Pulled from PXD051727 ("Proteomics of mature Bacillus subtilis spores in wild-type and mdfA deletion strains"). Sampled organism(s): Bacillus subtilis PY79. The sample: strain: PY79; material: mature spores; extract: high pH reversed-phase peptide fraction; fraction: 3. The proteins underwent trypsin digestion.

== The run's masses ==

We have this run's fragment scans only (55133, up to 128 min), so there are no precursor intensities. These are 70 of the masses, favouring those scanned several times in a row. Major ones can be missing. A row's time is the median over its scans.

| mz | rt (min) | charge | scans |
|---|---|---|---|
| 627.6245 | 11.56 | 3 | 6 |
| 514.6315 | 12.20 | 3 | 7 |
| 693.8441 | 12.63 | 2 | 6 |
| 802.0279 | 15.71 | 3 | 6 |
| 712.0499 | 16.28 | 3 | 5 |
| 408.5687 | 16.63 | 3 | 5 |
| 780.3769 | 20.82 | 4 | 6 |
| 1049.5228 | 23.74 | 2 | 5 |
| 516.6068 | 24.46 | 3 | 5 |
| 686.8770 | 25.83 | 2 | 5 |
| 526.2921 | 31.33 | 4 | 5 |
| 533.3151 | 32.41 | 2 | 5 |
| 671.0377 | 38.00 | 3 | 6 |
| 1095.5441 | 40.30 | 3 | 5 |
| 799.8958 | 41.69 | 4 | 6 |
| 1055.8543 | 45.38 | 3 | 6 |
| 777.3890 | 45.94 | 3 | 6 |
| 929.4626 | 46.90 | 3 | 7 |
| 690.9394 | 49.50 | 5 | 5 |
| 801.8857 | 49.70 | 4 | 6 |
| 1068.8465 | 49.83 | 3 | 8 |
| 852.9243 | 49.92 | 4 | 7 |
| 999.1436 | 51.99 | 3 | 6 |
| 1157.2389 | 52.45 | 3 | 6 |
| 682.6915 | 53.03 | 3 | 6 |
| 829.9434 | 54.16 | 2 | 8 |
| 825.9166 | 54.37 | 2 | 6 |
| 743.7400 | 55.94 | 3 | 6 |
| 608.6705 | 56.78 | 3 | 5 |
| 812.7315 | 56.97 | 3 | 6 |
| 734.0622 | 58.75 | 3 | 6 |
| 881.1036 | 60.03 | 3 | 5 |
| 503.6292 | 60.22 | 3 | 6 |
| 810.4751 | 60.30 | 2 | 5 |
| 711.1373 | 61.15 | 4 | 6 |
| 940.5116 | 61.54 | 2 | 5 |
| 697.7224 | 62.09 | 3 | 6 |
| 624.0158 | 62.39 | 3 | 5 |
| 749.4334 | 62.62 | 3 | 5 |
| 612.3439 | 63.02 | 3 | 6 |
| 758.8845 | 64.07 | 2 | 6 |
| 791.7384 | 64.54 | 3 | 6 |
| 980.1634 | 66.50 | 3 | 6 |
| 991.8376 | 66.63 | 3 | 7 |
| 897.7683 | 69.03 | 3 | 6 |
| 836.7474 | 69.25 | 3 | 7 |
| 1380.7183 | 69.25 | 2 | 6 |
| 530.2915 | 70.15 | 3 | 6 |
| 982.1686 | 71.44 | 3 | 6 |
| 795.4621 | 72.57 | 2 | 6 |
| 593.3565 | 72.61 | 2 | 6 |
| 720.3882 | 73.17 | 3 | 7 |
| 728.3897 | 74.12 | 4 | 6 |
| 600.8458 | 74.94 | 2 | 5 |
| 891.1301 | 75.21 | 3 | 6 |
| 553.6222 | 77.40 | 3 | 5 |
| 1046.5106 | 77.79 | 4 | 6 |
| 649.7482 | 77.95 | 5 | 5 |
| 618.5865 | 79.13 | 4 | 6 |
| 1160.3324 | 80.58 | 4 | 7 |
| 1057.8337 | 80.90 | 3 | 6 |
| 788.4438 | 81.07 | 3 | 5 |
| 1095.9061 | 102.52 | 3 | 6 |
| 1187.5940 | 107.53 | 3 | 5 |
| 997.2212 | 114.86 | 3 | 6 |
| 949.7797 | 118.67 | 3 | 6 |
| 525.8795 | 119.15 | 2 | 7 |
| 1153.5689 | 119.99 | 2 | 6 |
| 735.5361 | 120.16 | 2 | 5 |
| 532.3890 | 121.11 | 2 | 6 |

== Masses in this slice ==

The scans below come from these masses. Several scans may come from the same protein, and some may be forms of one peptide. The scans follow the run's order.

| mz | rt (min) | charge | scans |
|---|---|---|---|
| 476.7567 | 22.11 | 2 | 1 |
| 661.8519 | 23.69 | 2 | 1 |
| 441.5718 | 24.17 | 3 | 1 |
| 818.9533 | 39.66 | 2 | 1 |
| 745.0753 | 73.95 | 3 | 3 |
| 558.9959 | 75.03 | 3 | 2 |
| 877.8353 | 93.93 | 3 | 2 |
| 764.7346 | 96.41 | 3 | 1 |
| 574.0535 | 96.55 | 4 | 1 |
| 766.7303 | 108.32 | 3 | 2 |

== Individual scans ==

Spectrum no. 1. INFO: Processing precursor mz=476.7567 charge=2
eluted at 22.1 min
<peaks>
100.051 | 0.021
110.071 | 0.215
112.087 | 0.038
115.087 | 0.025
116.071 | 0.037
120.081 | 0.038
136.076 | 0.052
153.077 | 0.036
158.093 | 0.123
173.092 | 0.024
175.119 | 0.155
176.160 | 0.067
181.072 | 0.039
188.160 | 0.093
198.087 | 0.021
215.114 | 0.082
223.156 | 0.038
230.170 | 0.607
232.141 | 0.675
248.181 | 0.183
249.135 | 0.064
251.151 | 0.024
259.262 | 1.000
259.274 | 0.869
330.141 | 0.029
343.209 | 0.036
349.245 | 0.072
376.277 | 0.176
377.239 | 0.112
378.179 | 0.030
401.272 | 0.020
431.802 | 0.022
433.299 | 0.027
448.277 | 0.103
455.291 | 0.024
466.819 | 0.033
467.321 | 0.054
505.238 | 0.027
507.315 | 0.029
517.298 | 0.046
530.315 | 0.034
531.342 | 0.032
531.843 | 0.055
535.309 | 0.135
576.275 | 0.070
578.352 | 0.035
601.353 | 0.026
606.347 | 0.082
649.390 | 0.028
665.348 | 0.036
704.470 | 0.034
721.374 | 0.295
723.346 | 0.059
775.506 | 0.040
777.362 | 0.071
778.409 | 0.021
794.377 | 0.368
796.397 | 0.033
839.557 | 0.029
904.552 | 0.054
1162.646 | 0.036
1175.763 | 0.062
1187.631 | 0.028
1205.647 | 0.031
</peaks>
Identified fragments:
y1: 175.119
y2: 232.141
y5: 505.238
y6: 576.275
b1: 377.239
b2: 448.277
b3: 535.309
b4: 606.347
b5: 721.374
y1-NH3: 158.093
y2-NH3: 215.114
y3-NH3: 330.141
b3-H2O: 517.298
a1: 349.245
a3: 507.315
a4: 578.352
immonium R-NH3: 112.087
immonium F: 120.081
cleaved tag: 230.170
Match: (tmt)-FASADGR
Assignment confidence: 0.99
Source protein: Large ribosomal subunit protein bL31 (rpmE, Q03223)

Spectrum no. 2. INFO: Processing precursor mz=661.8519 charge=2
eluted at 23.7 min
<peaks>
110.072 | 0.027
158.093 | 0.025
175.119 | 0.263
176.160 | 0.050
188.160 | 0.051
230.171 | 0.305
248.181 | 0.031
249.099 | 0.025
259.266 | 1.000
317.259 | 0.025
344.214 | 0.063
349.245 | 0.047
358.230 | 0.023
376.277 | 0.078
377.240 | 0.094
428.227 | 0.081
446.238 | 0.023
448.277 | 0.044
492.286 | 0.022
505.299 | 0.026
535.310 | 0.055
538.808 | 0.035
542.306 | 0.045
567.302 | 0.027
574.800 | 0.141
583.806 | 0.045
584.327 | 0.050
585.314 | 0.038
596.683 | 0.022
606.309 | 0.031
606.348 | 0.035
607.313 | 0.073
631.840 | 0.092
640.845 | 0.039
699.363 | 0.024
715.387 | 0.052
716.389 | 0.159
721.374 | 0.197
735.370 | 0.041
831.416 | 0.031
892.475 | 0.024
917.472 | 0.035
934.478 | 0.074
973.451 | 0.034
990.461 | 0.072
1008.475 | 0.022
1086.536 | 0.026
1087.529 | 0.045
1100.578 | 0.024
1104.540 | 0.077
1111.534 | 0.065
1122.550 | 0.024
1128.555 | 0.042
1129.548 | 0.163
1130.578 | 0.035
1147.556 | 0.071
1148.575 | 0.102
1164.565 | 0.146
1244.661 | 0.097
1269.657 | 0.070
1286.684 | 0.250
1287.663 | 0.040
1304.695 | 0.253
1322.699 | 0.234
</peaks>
Compared with scan 1, this peptide measures about 370.19 Da heavier. Shared peaks include that scan's b1, b2, b3, b4, b5 and y1.
Identified fragments:
y1: 175.119
b1: 377.240
b2: 448.277
b3: 535.310
b4: 606.348
b5: 721.374
b9^2+: 574.800
y1-NH3: 158.093
y5-H2O: 584.327
y5-NH3: 585.314
b7-NH3: 917.472
b9-H2O: 1130.578
a1: 349.245
precursor: 1322.699
internal DGRV: 428.227
cleaved tag: 230.171
Match: (tmt)-FASADGRVDR
Assignment confidence: 0.99
Source protein: Large ribosomal subunit protein bL31 (rpmE, Q03223)

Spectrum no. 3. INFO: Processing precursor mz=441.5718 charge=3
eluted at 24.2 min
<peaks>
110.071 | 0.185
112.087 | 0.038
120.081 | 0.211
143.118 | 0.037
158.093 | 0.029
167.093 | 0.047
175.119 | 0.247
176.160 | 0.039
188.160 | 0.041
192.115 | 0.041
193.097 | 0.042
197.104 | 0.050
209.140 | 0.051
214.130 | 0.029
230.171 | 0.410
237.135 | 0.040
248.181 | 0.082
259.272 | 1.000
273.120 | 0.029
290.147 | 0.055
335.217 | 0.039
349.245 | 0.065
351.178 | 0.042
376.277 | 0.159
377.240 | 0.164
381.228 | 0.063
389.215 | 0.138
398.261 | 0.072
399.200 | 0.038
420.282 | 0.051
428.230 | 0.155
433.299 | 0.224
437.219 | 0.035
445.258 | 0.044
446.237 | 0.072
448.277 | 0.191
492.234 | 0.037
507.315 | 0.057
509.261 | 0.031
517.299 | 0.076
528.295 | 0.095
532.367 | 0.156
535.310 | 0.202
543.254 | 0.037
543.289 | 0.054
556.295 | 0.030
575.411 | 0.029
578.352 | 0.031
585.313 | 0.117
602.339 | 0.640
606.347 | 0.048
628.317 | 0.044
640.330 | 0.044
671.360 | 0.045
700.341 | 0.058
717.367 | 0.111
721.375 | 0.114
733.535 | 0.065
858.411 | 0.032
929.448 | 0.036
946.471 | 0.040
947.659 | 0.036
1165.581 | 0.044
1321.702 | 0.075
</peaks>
Same neutral mass as scan 2, at another charge and at about the same time. Shared peaks include that scan's b1, b2, b3, b4, b5 and y1.
Identified fragments:
y1: 175.119
y2: 290.147
y3: 389.215
y5: 602.339
y6: 717.367
y9: 946.471
b1: 377.240
b2: 448.277
b3: 535.310
b4: 606.347
b5: 721.375
y1-NH3: 158.093
y2-NH3: 273.120
y4-NH3: 528.295
y5-NH3: 585.313
y6-NH3: 700.341
y8-NH3: 858.411
y9-NH3: 929.448
b3-H2O: 517.299
a1: 349.245
a2: 420.282
a3: 507.315
a4: 578.352
internal GR: 214.130
internal DGRV: 428.230
immonium R-NH3: 112.087
immonium F: 120.081
cleaved tag: 230.171
Match: (tmt)-FASADGRVDR
Assignment confidence: 0.99
Source protein: Large ribosomal subunit protein bL31 (rpmE, Q03223)

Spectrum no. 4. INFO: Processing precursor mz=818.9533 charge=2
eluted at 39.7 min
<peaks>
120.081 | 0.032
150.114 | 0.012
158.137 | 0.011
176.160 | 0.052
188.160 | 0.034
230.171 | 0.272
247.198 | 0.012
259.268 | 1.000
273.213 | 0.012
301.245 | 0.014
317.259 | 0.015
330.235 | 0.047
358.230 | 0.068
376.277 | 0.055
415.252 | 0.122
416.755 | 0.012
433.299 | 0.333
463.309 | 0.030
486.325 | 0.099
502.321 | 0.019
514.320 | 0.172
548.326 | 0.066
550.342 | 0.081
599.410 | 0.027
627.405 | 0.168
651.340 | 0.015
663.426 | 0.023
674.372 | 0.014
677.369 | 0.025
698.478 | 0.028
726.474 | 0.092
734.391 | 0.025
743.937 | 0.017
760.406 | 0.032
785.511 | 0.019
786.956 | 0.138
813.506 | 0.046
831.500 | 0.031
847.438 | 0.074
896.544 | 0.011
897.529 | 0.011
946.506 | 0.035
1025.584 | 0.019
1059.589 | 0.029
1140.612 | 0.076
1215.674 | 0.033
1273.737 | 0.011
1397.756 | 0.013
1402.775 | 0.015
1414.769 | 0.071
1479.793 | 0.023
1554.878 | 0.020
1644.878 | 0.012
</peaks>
Identified fragments: none
Match: unknown

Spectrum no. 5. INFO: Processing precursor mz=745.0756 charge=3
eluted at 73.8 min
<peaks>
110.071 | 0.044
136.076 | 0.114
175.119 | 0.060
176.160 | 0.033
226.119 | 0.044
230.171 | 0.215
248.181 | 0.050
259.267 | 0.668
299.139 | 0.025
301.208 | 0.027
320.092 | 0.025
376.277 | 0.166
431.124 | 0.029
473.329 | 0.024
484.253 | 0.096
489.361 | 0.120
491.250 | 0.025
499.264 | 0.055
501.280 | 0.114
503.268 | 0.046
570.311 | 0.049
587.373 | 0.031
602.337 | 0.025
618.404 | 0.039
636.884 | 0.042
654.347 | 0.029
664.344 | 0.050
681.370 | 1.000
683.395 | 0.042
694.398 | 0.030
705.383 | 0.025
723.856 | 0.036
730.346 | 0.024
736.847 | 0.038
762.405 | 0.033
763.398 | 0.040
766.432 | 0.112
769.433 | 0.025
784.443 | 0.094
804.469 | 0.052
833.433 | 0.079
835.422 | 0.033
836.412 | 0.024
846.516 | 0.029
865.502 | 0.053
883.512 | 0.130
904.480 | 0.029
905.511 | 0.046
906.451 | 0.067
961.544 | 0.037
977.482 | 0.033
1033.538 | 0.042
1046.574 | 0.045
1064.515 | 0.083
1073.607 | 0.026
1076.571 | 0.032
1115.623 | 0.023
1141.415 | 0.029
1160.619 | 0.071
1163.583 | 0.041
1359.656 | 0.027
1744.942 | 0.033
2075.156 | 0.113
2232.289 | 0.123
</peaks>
Identified fragments:
y1: 376.277
y2: 489.361
y3: 618.404
y5: 804.469
y6: 905.511
y8: 1073.607
b3: 570.311
b4: 683.395
b5: 784.443
b6: 883.512
b7: 1046.574
b8: 1160.619
b5-H2O: 766.432
b6-H2O: 865.502
immonium Y: 136.076
cleaved tag: 230.171
Match: (tmt)-PDQLTVYNPATGEEIK(tmt)
Assignment confidence: 0.99
Source protein: Succinate-semialdehyde dehydrogenase [NADP(+)] (gabD, P94428)
Probable co-eluting peptide: (tmt)-ASDVVK(tmt)VDDELDLK(tmt)/3 at m/z 745.10, with b3 503.268, b4 602.337, y5 846.516, y6 961.544, y7 1076.571, b12 1744.942

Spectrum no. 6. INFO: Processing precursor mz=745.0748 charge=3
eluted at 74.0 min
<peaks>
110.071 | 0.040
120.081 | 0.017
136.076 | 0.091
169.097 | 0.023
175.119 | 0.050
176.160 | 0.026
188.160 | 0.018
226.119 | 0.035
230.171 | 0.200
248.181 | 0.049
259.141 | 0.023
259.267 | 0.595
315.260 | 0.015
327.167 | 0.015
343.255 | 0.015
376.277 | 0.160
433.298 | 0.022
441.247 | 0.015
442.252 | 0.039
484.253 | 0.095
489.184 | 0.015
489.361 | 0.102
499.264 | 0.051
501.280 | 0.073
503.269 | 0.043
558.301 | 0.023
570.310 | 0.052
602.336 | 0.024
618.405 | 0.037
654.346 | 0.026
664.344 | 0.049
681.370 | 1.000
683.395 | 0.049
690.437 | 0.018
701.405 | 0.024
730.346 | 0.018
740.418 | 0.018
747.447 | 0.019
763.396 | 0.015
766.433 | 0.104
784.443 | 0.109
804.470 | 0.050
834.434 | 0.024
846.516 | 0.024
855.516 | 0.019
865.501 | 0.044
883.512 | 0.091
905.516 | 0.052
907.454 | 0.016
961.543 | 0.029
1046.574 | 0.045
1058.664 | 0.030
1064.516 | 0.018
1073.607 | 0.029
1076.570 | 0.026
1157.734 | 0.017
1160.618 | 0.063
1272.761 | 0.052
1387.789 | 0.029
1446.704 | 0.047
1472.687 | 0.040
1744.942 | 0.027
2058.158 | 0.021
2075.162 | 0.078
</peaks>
The same precursor as scan 5 and at about the same time. Recurring here: that scan's b7, b8, y1, y2, y3, y5, y6 and y8.
Identified fragments:
y1: 376.277
y2: 489.361
y3: 618.405
y4: 747.447
y5: 804.470
y6: 905.516
y8: 1073.607
b2: 442.252
b3: 570.310
b4: 683.395
b5: 784.443
b6: 883.512
b7: 1046.574
b8: 1160.618
b5-H2O: 766.433
b6-H2O: 865.501
a6: 855.516
internal PATG: 327.167
immonium Y: 136.076
cleaved tag: 230.171
Match: (tmt)-PDQLTVYNPATGEEIK(tmt)
Assignment confidence: 0.99
Source protein: Succinate-semialdehyde dehydrogenase [NADP(+)] (gabD, P94428)
Probable co-eluting peptide: (tmt)-ASDVVK(tmt)VDDELDLK(tmt)/3 at m/z 745.10, with b3 503.269, b4 602.336, b5 701.405, y5 846.516, y6 961.543, b6 1058.664, y7 1076.570, b7 1157.734, b8 1272.761, b9 1387.789, b12 1744.942

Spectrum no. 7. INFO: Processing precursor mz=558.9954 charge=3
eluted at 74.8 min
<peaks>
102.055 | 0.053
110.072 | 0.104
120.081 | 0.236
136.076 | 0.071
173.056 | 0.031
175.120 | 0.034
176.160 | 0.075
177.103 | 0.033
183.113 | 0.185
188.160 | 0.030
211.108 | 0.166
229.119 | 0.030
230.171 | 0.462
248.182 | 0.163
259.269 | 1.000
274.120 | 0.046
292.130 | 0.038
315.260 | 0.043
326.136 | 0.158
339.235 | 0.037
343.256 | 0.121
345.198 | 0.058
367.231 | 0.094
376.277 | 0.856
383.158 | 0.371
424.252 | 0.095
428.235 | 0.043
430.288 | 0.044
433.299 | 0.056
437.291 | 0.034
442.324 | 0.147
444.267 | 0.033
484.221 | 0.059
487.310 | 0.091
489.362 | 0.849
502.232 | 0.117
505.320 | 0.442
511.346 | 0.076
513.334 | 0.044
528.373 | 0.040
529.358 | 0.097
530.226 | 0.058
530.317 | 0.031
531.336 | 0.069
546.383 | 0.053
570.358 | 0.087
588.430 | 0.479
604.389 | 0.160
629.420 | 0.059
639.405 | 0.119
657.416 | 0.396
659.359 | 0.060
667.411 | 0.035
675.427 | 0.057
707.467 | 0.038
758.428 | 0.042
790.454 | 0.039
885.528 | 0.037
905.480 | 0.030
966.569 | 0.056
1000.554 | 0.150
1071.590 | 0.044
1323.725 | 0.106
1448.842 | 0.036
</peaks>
Identified fragments:
y1: 376.277
y2: 505.320
y3: 604.389
y4: 675.427
y5: 790.454
y6: 905.480
b1: 343.256
b2: 442.324
b3: 529.358
b4: 657.416
b6: 885.528
b7: 1000.554
b8: 1071.590
y2-H2O: 487.310
b3-H2O: 511.346
b4-H2O: 639.405
a1: 315.260
a4: 629.420
immonium E: 102.055
cleaved tag: 230.171
Match: (tmt)-IVSQIDDAVEK(tmt)
Assignment confidence: 0.99
Source protein: Succinate-semialdehyde dehydrogenase [NADP(+)] (gabD, P94428)

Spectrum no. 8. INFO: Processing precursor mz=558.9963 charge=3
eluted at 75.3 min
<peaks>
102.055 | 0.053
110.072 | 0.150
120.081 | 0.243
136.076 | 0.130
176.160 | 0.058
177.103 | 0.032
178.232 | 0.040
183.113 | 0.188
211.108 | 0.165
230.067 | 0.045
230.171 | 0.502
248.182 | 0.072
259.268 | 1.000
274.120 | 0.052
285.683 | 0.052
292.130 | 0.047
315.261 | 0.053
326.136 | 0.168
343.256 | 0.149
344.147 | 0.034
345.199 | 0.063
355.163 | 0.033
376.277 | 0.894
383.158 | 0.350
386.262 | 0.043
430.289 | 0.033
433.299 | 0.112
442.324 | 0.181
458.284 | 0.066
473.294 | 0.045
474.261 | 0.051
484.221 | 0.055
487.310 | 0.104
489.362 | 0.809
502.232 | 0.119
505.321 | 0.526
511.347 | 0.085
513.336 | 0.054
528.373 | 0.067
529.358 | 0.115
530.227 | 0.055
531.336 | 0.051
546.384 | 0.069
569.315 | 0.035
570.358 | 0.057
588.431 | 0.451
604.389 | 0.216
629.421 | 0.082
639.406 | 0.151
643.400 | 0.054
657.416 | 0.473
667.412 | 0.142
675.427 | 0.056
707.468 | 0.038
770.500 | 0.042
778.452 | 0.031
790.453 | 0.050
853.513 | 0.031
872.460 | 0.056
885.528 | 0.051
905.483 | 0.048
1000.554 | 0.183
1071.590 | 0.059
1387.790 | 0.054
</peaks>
The same precursor as scan 7. Shared peaks include that scan's b7, b8, y1, y2, y3, y4, y5 and y6.
Identified fragments:
y1: 376.277
y2: 505.321
y3: 604.389
y4: 675.427
y5: 790.453
y6: 905.483
b1: 343.256
b2: 442.324
b3: 529.358
b4: 657.416
b5: 770.500
b6: 885.528
b7: 1000.554
b8: 1071.590
y2-H2O: 487.310
b3-H2O: 511.347
b4-H2O: 639.406
a1: 315.261
a4: 629.421
internal IDD: 344.147
immonium E: 102.055
cleaved tag: 230.171
Match: (tmt)-IVSQIDDAVEK(tmt)
Assignment confidence: 0.99
Source protein: Succinate-semialdehyde dehydrogenase [NADP(+)] (gabD, P94428)

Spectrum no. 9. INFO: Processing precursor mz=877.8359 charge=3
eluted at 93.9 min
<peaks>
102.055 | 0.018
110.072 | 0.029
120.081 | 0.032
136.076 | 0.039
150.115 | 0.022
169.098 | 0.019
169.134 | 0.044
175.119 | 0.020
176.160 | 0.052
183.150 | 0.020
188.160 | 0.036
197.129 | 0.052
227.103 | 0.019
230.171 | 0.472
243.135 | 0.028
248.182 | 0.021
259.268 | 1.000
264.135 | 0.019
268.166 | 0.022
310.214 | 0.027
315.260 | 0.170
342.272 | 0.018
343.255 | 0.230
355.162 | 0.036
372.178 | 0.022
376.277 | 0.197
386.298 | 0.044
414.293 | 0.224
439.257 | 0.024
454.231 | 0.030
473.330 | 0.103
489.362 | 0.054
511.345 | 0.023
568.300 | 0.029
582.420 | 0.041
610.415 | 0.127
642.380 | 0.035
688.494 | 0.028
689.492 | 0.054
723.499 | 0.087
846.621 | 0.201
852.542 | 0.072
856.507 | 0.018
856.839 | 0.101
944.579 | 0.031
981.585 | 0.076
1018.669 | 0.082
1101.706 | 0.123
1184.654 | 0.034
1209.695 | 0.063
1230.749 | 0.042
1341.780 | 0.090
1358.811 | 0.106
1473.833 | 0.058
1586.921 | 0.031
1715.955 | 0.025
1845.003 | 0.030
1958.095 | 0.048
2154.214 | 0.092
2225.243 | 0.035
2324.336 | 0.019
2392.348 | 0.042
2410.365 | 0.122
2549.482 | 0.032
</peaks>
Identified fragments:
y1: 376.277
y2: 489.362
y3: 846.621
y5: 1018.669
b1: 343.255
b2: 414.293
b3: 511.345
b4: 610.415
b5: 723.499
b6: 852.542
b7: 981.585
b9: 1209.695
y6-CH4SO: 1101.706
y7-CH4SO: 1230.749
y8-CH4SO: 1358.811
y9-CH4SO: 1473.833
y10-CH4SO: 1586.921
y11-CH4SO: 1715.955
y12-CH4SO: 1845.003
y13-CH4SO: 1958.095
y15-CH4SO: 2154.214
y16-CH4SO: 2225.243
a1: 315.260
a2: 386.298
a4: 582.420
precursor-CH4SO^3+: 856.507
internal APV: 268.166
internal PVL: 310.214
internal LEE: 372.178
internal PVLE: 439.257
internal PVLEE: 568.300
immonium E: 102.055
cleaved tag: 230.171
Match: (tmt)-IAPVLEELDQEM(ox)GDK(tmt)LK(tmt)
Assignment confidence: 0.99
Source protein: Thioredoxin (trxA, P14949)

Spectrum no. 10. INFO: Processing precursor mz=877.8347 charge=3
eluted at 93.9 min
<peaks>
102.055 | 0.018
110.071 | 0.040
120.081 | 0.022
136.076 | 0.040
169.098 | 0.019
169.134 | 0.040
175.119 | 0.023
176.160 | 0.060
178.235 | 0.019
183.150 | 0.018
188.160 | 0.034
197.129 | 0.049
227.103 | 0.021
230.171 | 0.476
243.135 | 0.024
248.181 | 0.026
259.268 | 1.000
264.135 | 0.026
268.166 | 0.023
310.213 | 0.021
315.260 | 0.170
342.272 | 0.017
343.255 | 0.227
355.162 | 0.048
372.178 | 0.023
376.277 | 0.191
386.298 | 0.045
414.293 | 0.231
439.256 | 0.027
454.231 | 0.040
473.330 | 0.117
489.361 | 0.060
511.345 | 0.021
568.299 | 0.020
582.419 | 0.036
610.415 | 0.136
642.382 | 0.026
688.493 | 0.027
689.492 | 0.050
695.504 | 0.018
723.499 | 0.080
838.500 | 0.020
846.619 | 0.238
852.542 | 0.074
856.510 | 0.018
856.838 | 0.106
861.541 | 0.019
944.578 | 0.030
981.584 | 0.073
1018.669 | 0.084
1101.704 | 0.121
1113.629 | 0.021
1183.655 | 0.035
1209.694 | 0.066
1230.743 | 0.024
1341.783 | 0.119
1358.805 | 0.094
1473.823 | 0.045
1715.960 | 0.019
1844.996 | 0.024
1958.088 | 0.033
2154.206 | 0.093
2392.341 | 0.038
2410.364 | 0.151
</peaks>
The same precursor as scan 9 and at about the same time. Shared peaks include that scan's b5, b6, b7, b9, y1, y2, y3 and y5.
Identified fragments:
y1: 376.277
y2: 489.361
y3: 846.619
y5: 1018.669
b1: 343.255
b2: 414.293
b3: 511.345
b4: 610.415
b5: 723.499
b6: 852.542
b7: 981.584
b9: 1209.694
y6-CH4SO: 1101.704
y7-CH4SO: 1230.743
y8-CH4SO: 1358.805
y11-CH4SO: 1715.960
y12-CH4SO: 1844.996
y13-CH4SO: 1958.088
y15-CH4SO: 2154.206
a1: 315.260
a2: 386.298
a4: 582.419
a5: 695.504
precursor-CH4SO^3+: 856.510
internal APV: 268.166
internal PVL: 310.213
internal LEE: 372.178
internal PVLE: 439.256
internal PVLEE: 568.299
immonium E: 102.055
cleaved tag: 230.171
Match: (tmt)-IAPVLEELDQEM(ox)GDK(tmt)LK(tmt)
Assignment confidence: 0.99
Source protein: Thioredoxin (trxA, P14949)

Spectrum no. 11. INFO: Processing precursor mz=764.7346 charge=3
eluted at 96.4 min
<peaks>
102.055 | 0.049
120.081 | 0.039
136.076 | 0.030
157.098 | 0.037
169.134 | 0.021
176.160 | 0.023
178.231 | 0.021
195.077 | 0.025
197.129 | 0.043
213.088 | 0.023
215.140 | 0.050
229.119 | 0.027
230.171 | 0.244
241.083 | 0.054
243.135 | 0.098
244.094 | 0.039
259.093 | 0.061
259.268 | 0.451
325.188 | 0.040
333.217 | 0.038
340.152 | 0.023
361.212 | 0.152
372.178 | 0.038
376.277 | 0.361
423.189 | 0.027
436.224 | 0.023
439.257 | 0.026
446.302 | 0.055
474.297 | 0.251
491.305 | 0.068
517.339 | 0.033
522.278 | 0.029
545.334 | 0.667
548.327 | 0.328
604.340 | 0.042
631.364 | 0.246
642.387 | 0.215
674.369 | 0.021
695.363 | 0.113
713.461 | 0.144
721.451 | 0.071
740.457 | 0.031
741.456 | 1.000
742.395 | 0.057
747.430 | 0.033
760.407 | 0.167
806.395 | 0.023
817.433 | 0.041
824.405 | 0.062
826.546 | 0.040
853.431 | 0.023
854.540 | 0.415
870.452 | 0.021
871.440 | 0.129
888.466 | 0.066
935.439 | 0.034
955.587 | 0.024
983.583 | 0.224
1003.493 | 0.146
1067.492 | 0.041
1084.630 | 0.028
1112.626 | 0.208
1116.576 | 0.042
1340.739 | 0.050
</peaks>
Identified fragments:
y1: 376.277
y2: 491.305
y3: 548.327
y4: 695.363
y5: 824.405
y7: 1067.492
b1: 361.212
b2: 474.297
b3: 545.334
b4: 642.387
b5: 741.456
b6: 854.540
b7: 983.583
b8: 1112.626
b10: 1340.739
y4-CH4SO: 631.364
y5-CH4SO: 760.407
y5-H2O: 806.395
y6-CH4SO: 888.466
y6-NH3: 935.439
y7-CH4SO: 1003.493
y8-CH4SO: 1116.576
a1: 333.217
a2: 446.302
a3: 517.339
a5: 713.461
a6: 826.546
a7: 955.587
a8: 1084.630
internal PV-CO: 169.134
internal PV: 197.129
internal LE-CO: 215.140
internal LD: 229.119
internal EE-H2O: 241.083
internal LE: 243.135
internal DQ: 244.094
internal EE: 259.093
internal LEE: 372.178
internal PVLE: 439.257
immonium E: 102.055
cleaved tag: 230.171
Match: (tmt)-MIAPVLEELDQEM(ox)GDK(tmt)
Assignment confidence: 0.99
Source protein: Thioredoxin (trxA, P14949)

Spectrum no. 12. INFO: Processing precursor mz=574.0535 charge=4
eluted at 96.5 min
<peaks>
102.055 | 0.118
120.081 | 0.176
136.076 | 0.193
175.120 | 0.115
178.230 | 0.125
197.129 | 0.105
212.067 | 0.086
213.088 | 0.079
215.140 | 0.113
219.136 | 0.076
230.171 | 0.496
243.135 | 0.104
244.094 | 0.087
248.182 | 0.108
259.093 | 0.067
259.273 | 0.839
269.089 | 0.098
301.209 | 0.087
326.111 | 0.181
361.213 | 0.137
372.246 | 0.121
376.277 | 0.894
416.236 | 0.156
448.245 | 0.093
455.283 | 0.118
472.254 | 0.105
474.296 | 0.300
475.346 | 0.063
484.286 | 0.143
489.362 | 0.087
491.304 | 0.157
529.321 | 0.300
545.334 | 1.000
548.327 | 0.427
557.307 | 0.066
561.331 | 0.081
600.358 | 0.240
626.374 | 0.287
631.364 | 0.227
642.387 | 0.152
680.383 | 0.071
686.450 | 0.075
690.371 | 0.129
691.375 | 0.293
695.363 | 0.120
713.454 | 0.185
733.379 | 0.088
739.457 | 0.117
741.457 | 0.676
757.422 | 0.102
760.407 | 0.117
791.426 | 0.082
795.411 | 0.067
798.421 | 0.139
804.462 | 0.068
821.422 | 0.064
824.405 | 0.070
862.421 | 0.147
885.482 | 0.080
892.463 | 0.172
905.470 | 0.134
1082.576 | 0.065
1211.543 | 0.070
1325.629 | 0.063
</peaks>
Identified fragments:
y1: 376.277
y2: 491.304
y3: 548.327
y4: 695.363
y5: 824.405
b1: 361.213
b2: 474.296
b3: 545.334
b4: 642.387
b5: 741.457
y4-CH4SO: 631.364
y5-CH4SO: 760.407
immonium E: 102.055
cleaved tag: 230.171
Match: (tmt)-MIAPVLEELDQEM(ox)GDK(tmt) with an M+1 precursor
Assignment confidence: 0.99
Source protein: Thioredoxin (trxA, P14949)

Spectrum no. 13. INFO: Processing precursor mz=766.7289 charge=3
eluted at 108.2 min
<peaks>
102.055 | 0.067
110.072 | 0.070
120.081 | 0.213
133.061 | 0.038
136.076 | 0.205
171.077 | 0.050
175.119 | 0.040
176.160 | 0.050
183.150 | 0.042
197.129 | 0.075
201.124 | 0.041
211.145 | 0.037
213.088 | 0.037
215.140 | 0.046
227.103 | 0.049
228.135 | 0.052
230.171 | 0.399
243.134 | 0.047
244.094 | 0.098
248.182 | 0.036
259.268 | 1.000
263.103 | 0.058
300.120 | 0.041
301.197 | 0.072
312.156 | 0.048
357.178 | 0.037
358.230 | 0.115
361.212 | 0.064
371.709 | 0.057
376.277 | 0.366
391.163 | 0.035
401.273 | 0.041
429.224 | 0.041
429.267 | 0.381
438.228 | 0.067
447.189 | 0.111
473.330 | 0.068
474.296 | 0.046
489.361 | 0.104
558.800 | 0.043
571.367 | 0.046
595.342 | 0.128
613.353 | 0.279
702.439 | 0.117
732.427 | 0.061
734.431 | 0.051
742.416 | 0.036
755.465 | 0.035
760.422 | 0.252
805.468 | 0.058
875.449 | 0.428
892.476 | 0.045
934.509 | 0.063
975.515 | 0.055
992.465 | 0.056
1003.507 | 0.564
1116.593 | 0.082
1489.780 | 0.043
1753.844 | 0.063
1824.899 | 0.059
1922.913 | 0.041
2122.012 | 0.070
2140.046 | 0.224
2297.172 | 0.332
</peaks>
Identified fragments: none
Match: no confident match

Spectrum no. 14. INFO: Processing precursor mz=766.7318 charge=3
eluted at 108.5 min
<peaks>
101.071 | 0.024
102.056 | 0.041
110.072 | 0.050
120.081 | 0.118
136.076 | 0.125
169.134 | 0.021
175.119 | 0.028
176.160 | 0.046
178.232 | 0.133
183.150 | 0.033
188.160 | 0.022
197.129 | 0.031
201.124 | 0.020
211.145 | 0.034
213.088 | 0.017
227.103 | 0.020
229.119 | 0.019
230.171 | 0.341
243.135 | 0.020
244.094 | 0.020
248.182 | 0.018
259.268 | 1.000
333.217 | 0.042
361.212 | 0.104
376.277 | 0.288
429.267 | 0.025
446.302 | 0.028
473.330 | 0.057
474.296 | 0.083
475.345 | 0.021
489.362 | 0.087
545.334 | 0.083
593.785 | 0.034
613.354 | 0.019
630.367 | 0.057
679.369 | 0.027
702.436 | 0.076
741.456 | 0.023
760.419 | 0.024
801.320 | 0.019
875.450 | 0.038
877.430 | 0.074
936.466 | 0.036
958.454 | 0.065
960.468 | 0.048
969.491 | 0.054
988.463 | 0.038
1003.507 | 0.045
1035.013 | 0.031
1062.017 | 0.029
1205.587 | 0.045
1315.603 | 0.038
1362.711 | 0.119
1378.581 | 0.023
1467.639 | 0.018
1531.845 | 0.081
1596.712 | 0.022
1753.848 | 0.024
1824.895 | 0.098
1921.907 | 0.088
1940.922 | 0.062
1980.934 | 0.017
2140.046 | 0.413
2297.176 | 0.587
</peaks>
Against scan 11, the neutral mass is about 5.99 Da heavier. The peaks in common include scan 11's b1, b2, b3, b5 and y1.
Identified fragments:
y1: 376.277
y4: 679.369
y6: 936.466
y8^2+: 593.785
y9: 1315.603
y13: 1753.848
y13^2+: 877.430
y14: 1824.895
y15^2+: 969.491
b1: 361.212
b2: 474.296
b3: 545.334
b5: 741.456
b10: 1362.711
a1: 333.217
a2: 446.302
immonium Q: 101.071
immonium E: 102.056
cleaved tag: 230.171
Match: (tmt)-MIAPVLEELDQEMGDK(tmt), carrying a sodium ion in place of a proton (+21.982 Da) at an undetermined site
Assignment confidence: 0.90
Source protein: Thioredoxin (trxA, P14949)

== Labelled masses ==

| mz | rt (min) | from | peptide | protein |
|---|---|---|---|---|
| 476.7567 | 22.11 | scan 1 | (tmt)-FASADGR | rpmE |
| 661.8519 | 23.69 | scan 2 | (tmt)-FASADGRVDR | rpmE |
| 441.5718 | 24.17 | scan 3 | (tmt)-FASADGRVDR | rpmE |
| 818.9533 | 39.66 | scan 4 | not assigned | - |
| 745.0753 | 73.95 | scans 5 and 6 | (tmt)-PDQLTVYNPATGEEIK(tmt) | gabD |
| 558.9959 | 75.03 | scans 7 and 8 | (tmt)-IVSQIDDAVEK(tmt) | gabD |
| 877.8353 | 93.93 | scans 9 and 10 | (tmt)-IAPVLEELDQEM(ox)GDK(tmt)LK(tmt) | trxA |
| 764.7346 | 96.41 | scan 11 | (tmt)-MIAPVLEELDQEM(ox)GDK(tmt) | trxA |
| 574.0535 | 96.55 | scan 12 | (tmt)-MIAPVLEELDQEM(ox)GDK(tmt) with an M+1 precursor | trxA |
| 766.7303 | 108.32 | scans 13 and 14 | (tmt)-MIAPVLEELDQEMGDK(tmt) with a sodium ion in place of a proton (+21.982 Da); the site is not settled | trxA |

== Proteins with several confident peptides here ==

- Scans 1, 2 and 3: 2 peptides of Large ribosomal subunit protein bL31 (rpmE, Q03223). These scans cover residues 49-58 of its 66 residues.
- Scans 5, 6, 7 and 8: 2 peptides of Succinate-semialdehyde dehydrogenase [NADP(+)] (gabD, P94428). These scans cover residues 2-17 and 317-327 of its 462 residues.
- Scans 9, 10, 11, 12 and 14: 2 peptides of Thioredoxin (trxA, P14949). These scans cover residues 34-51 of its 104 residues.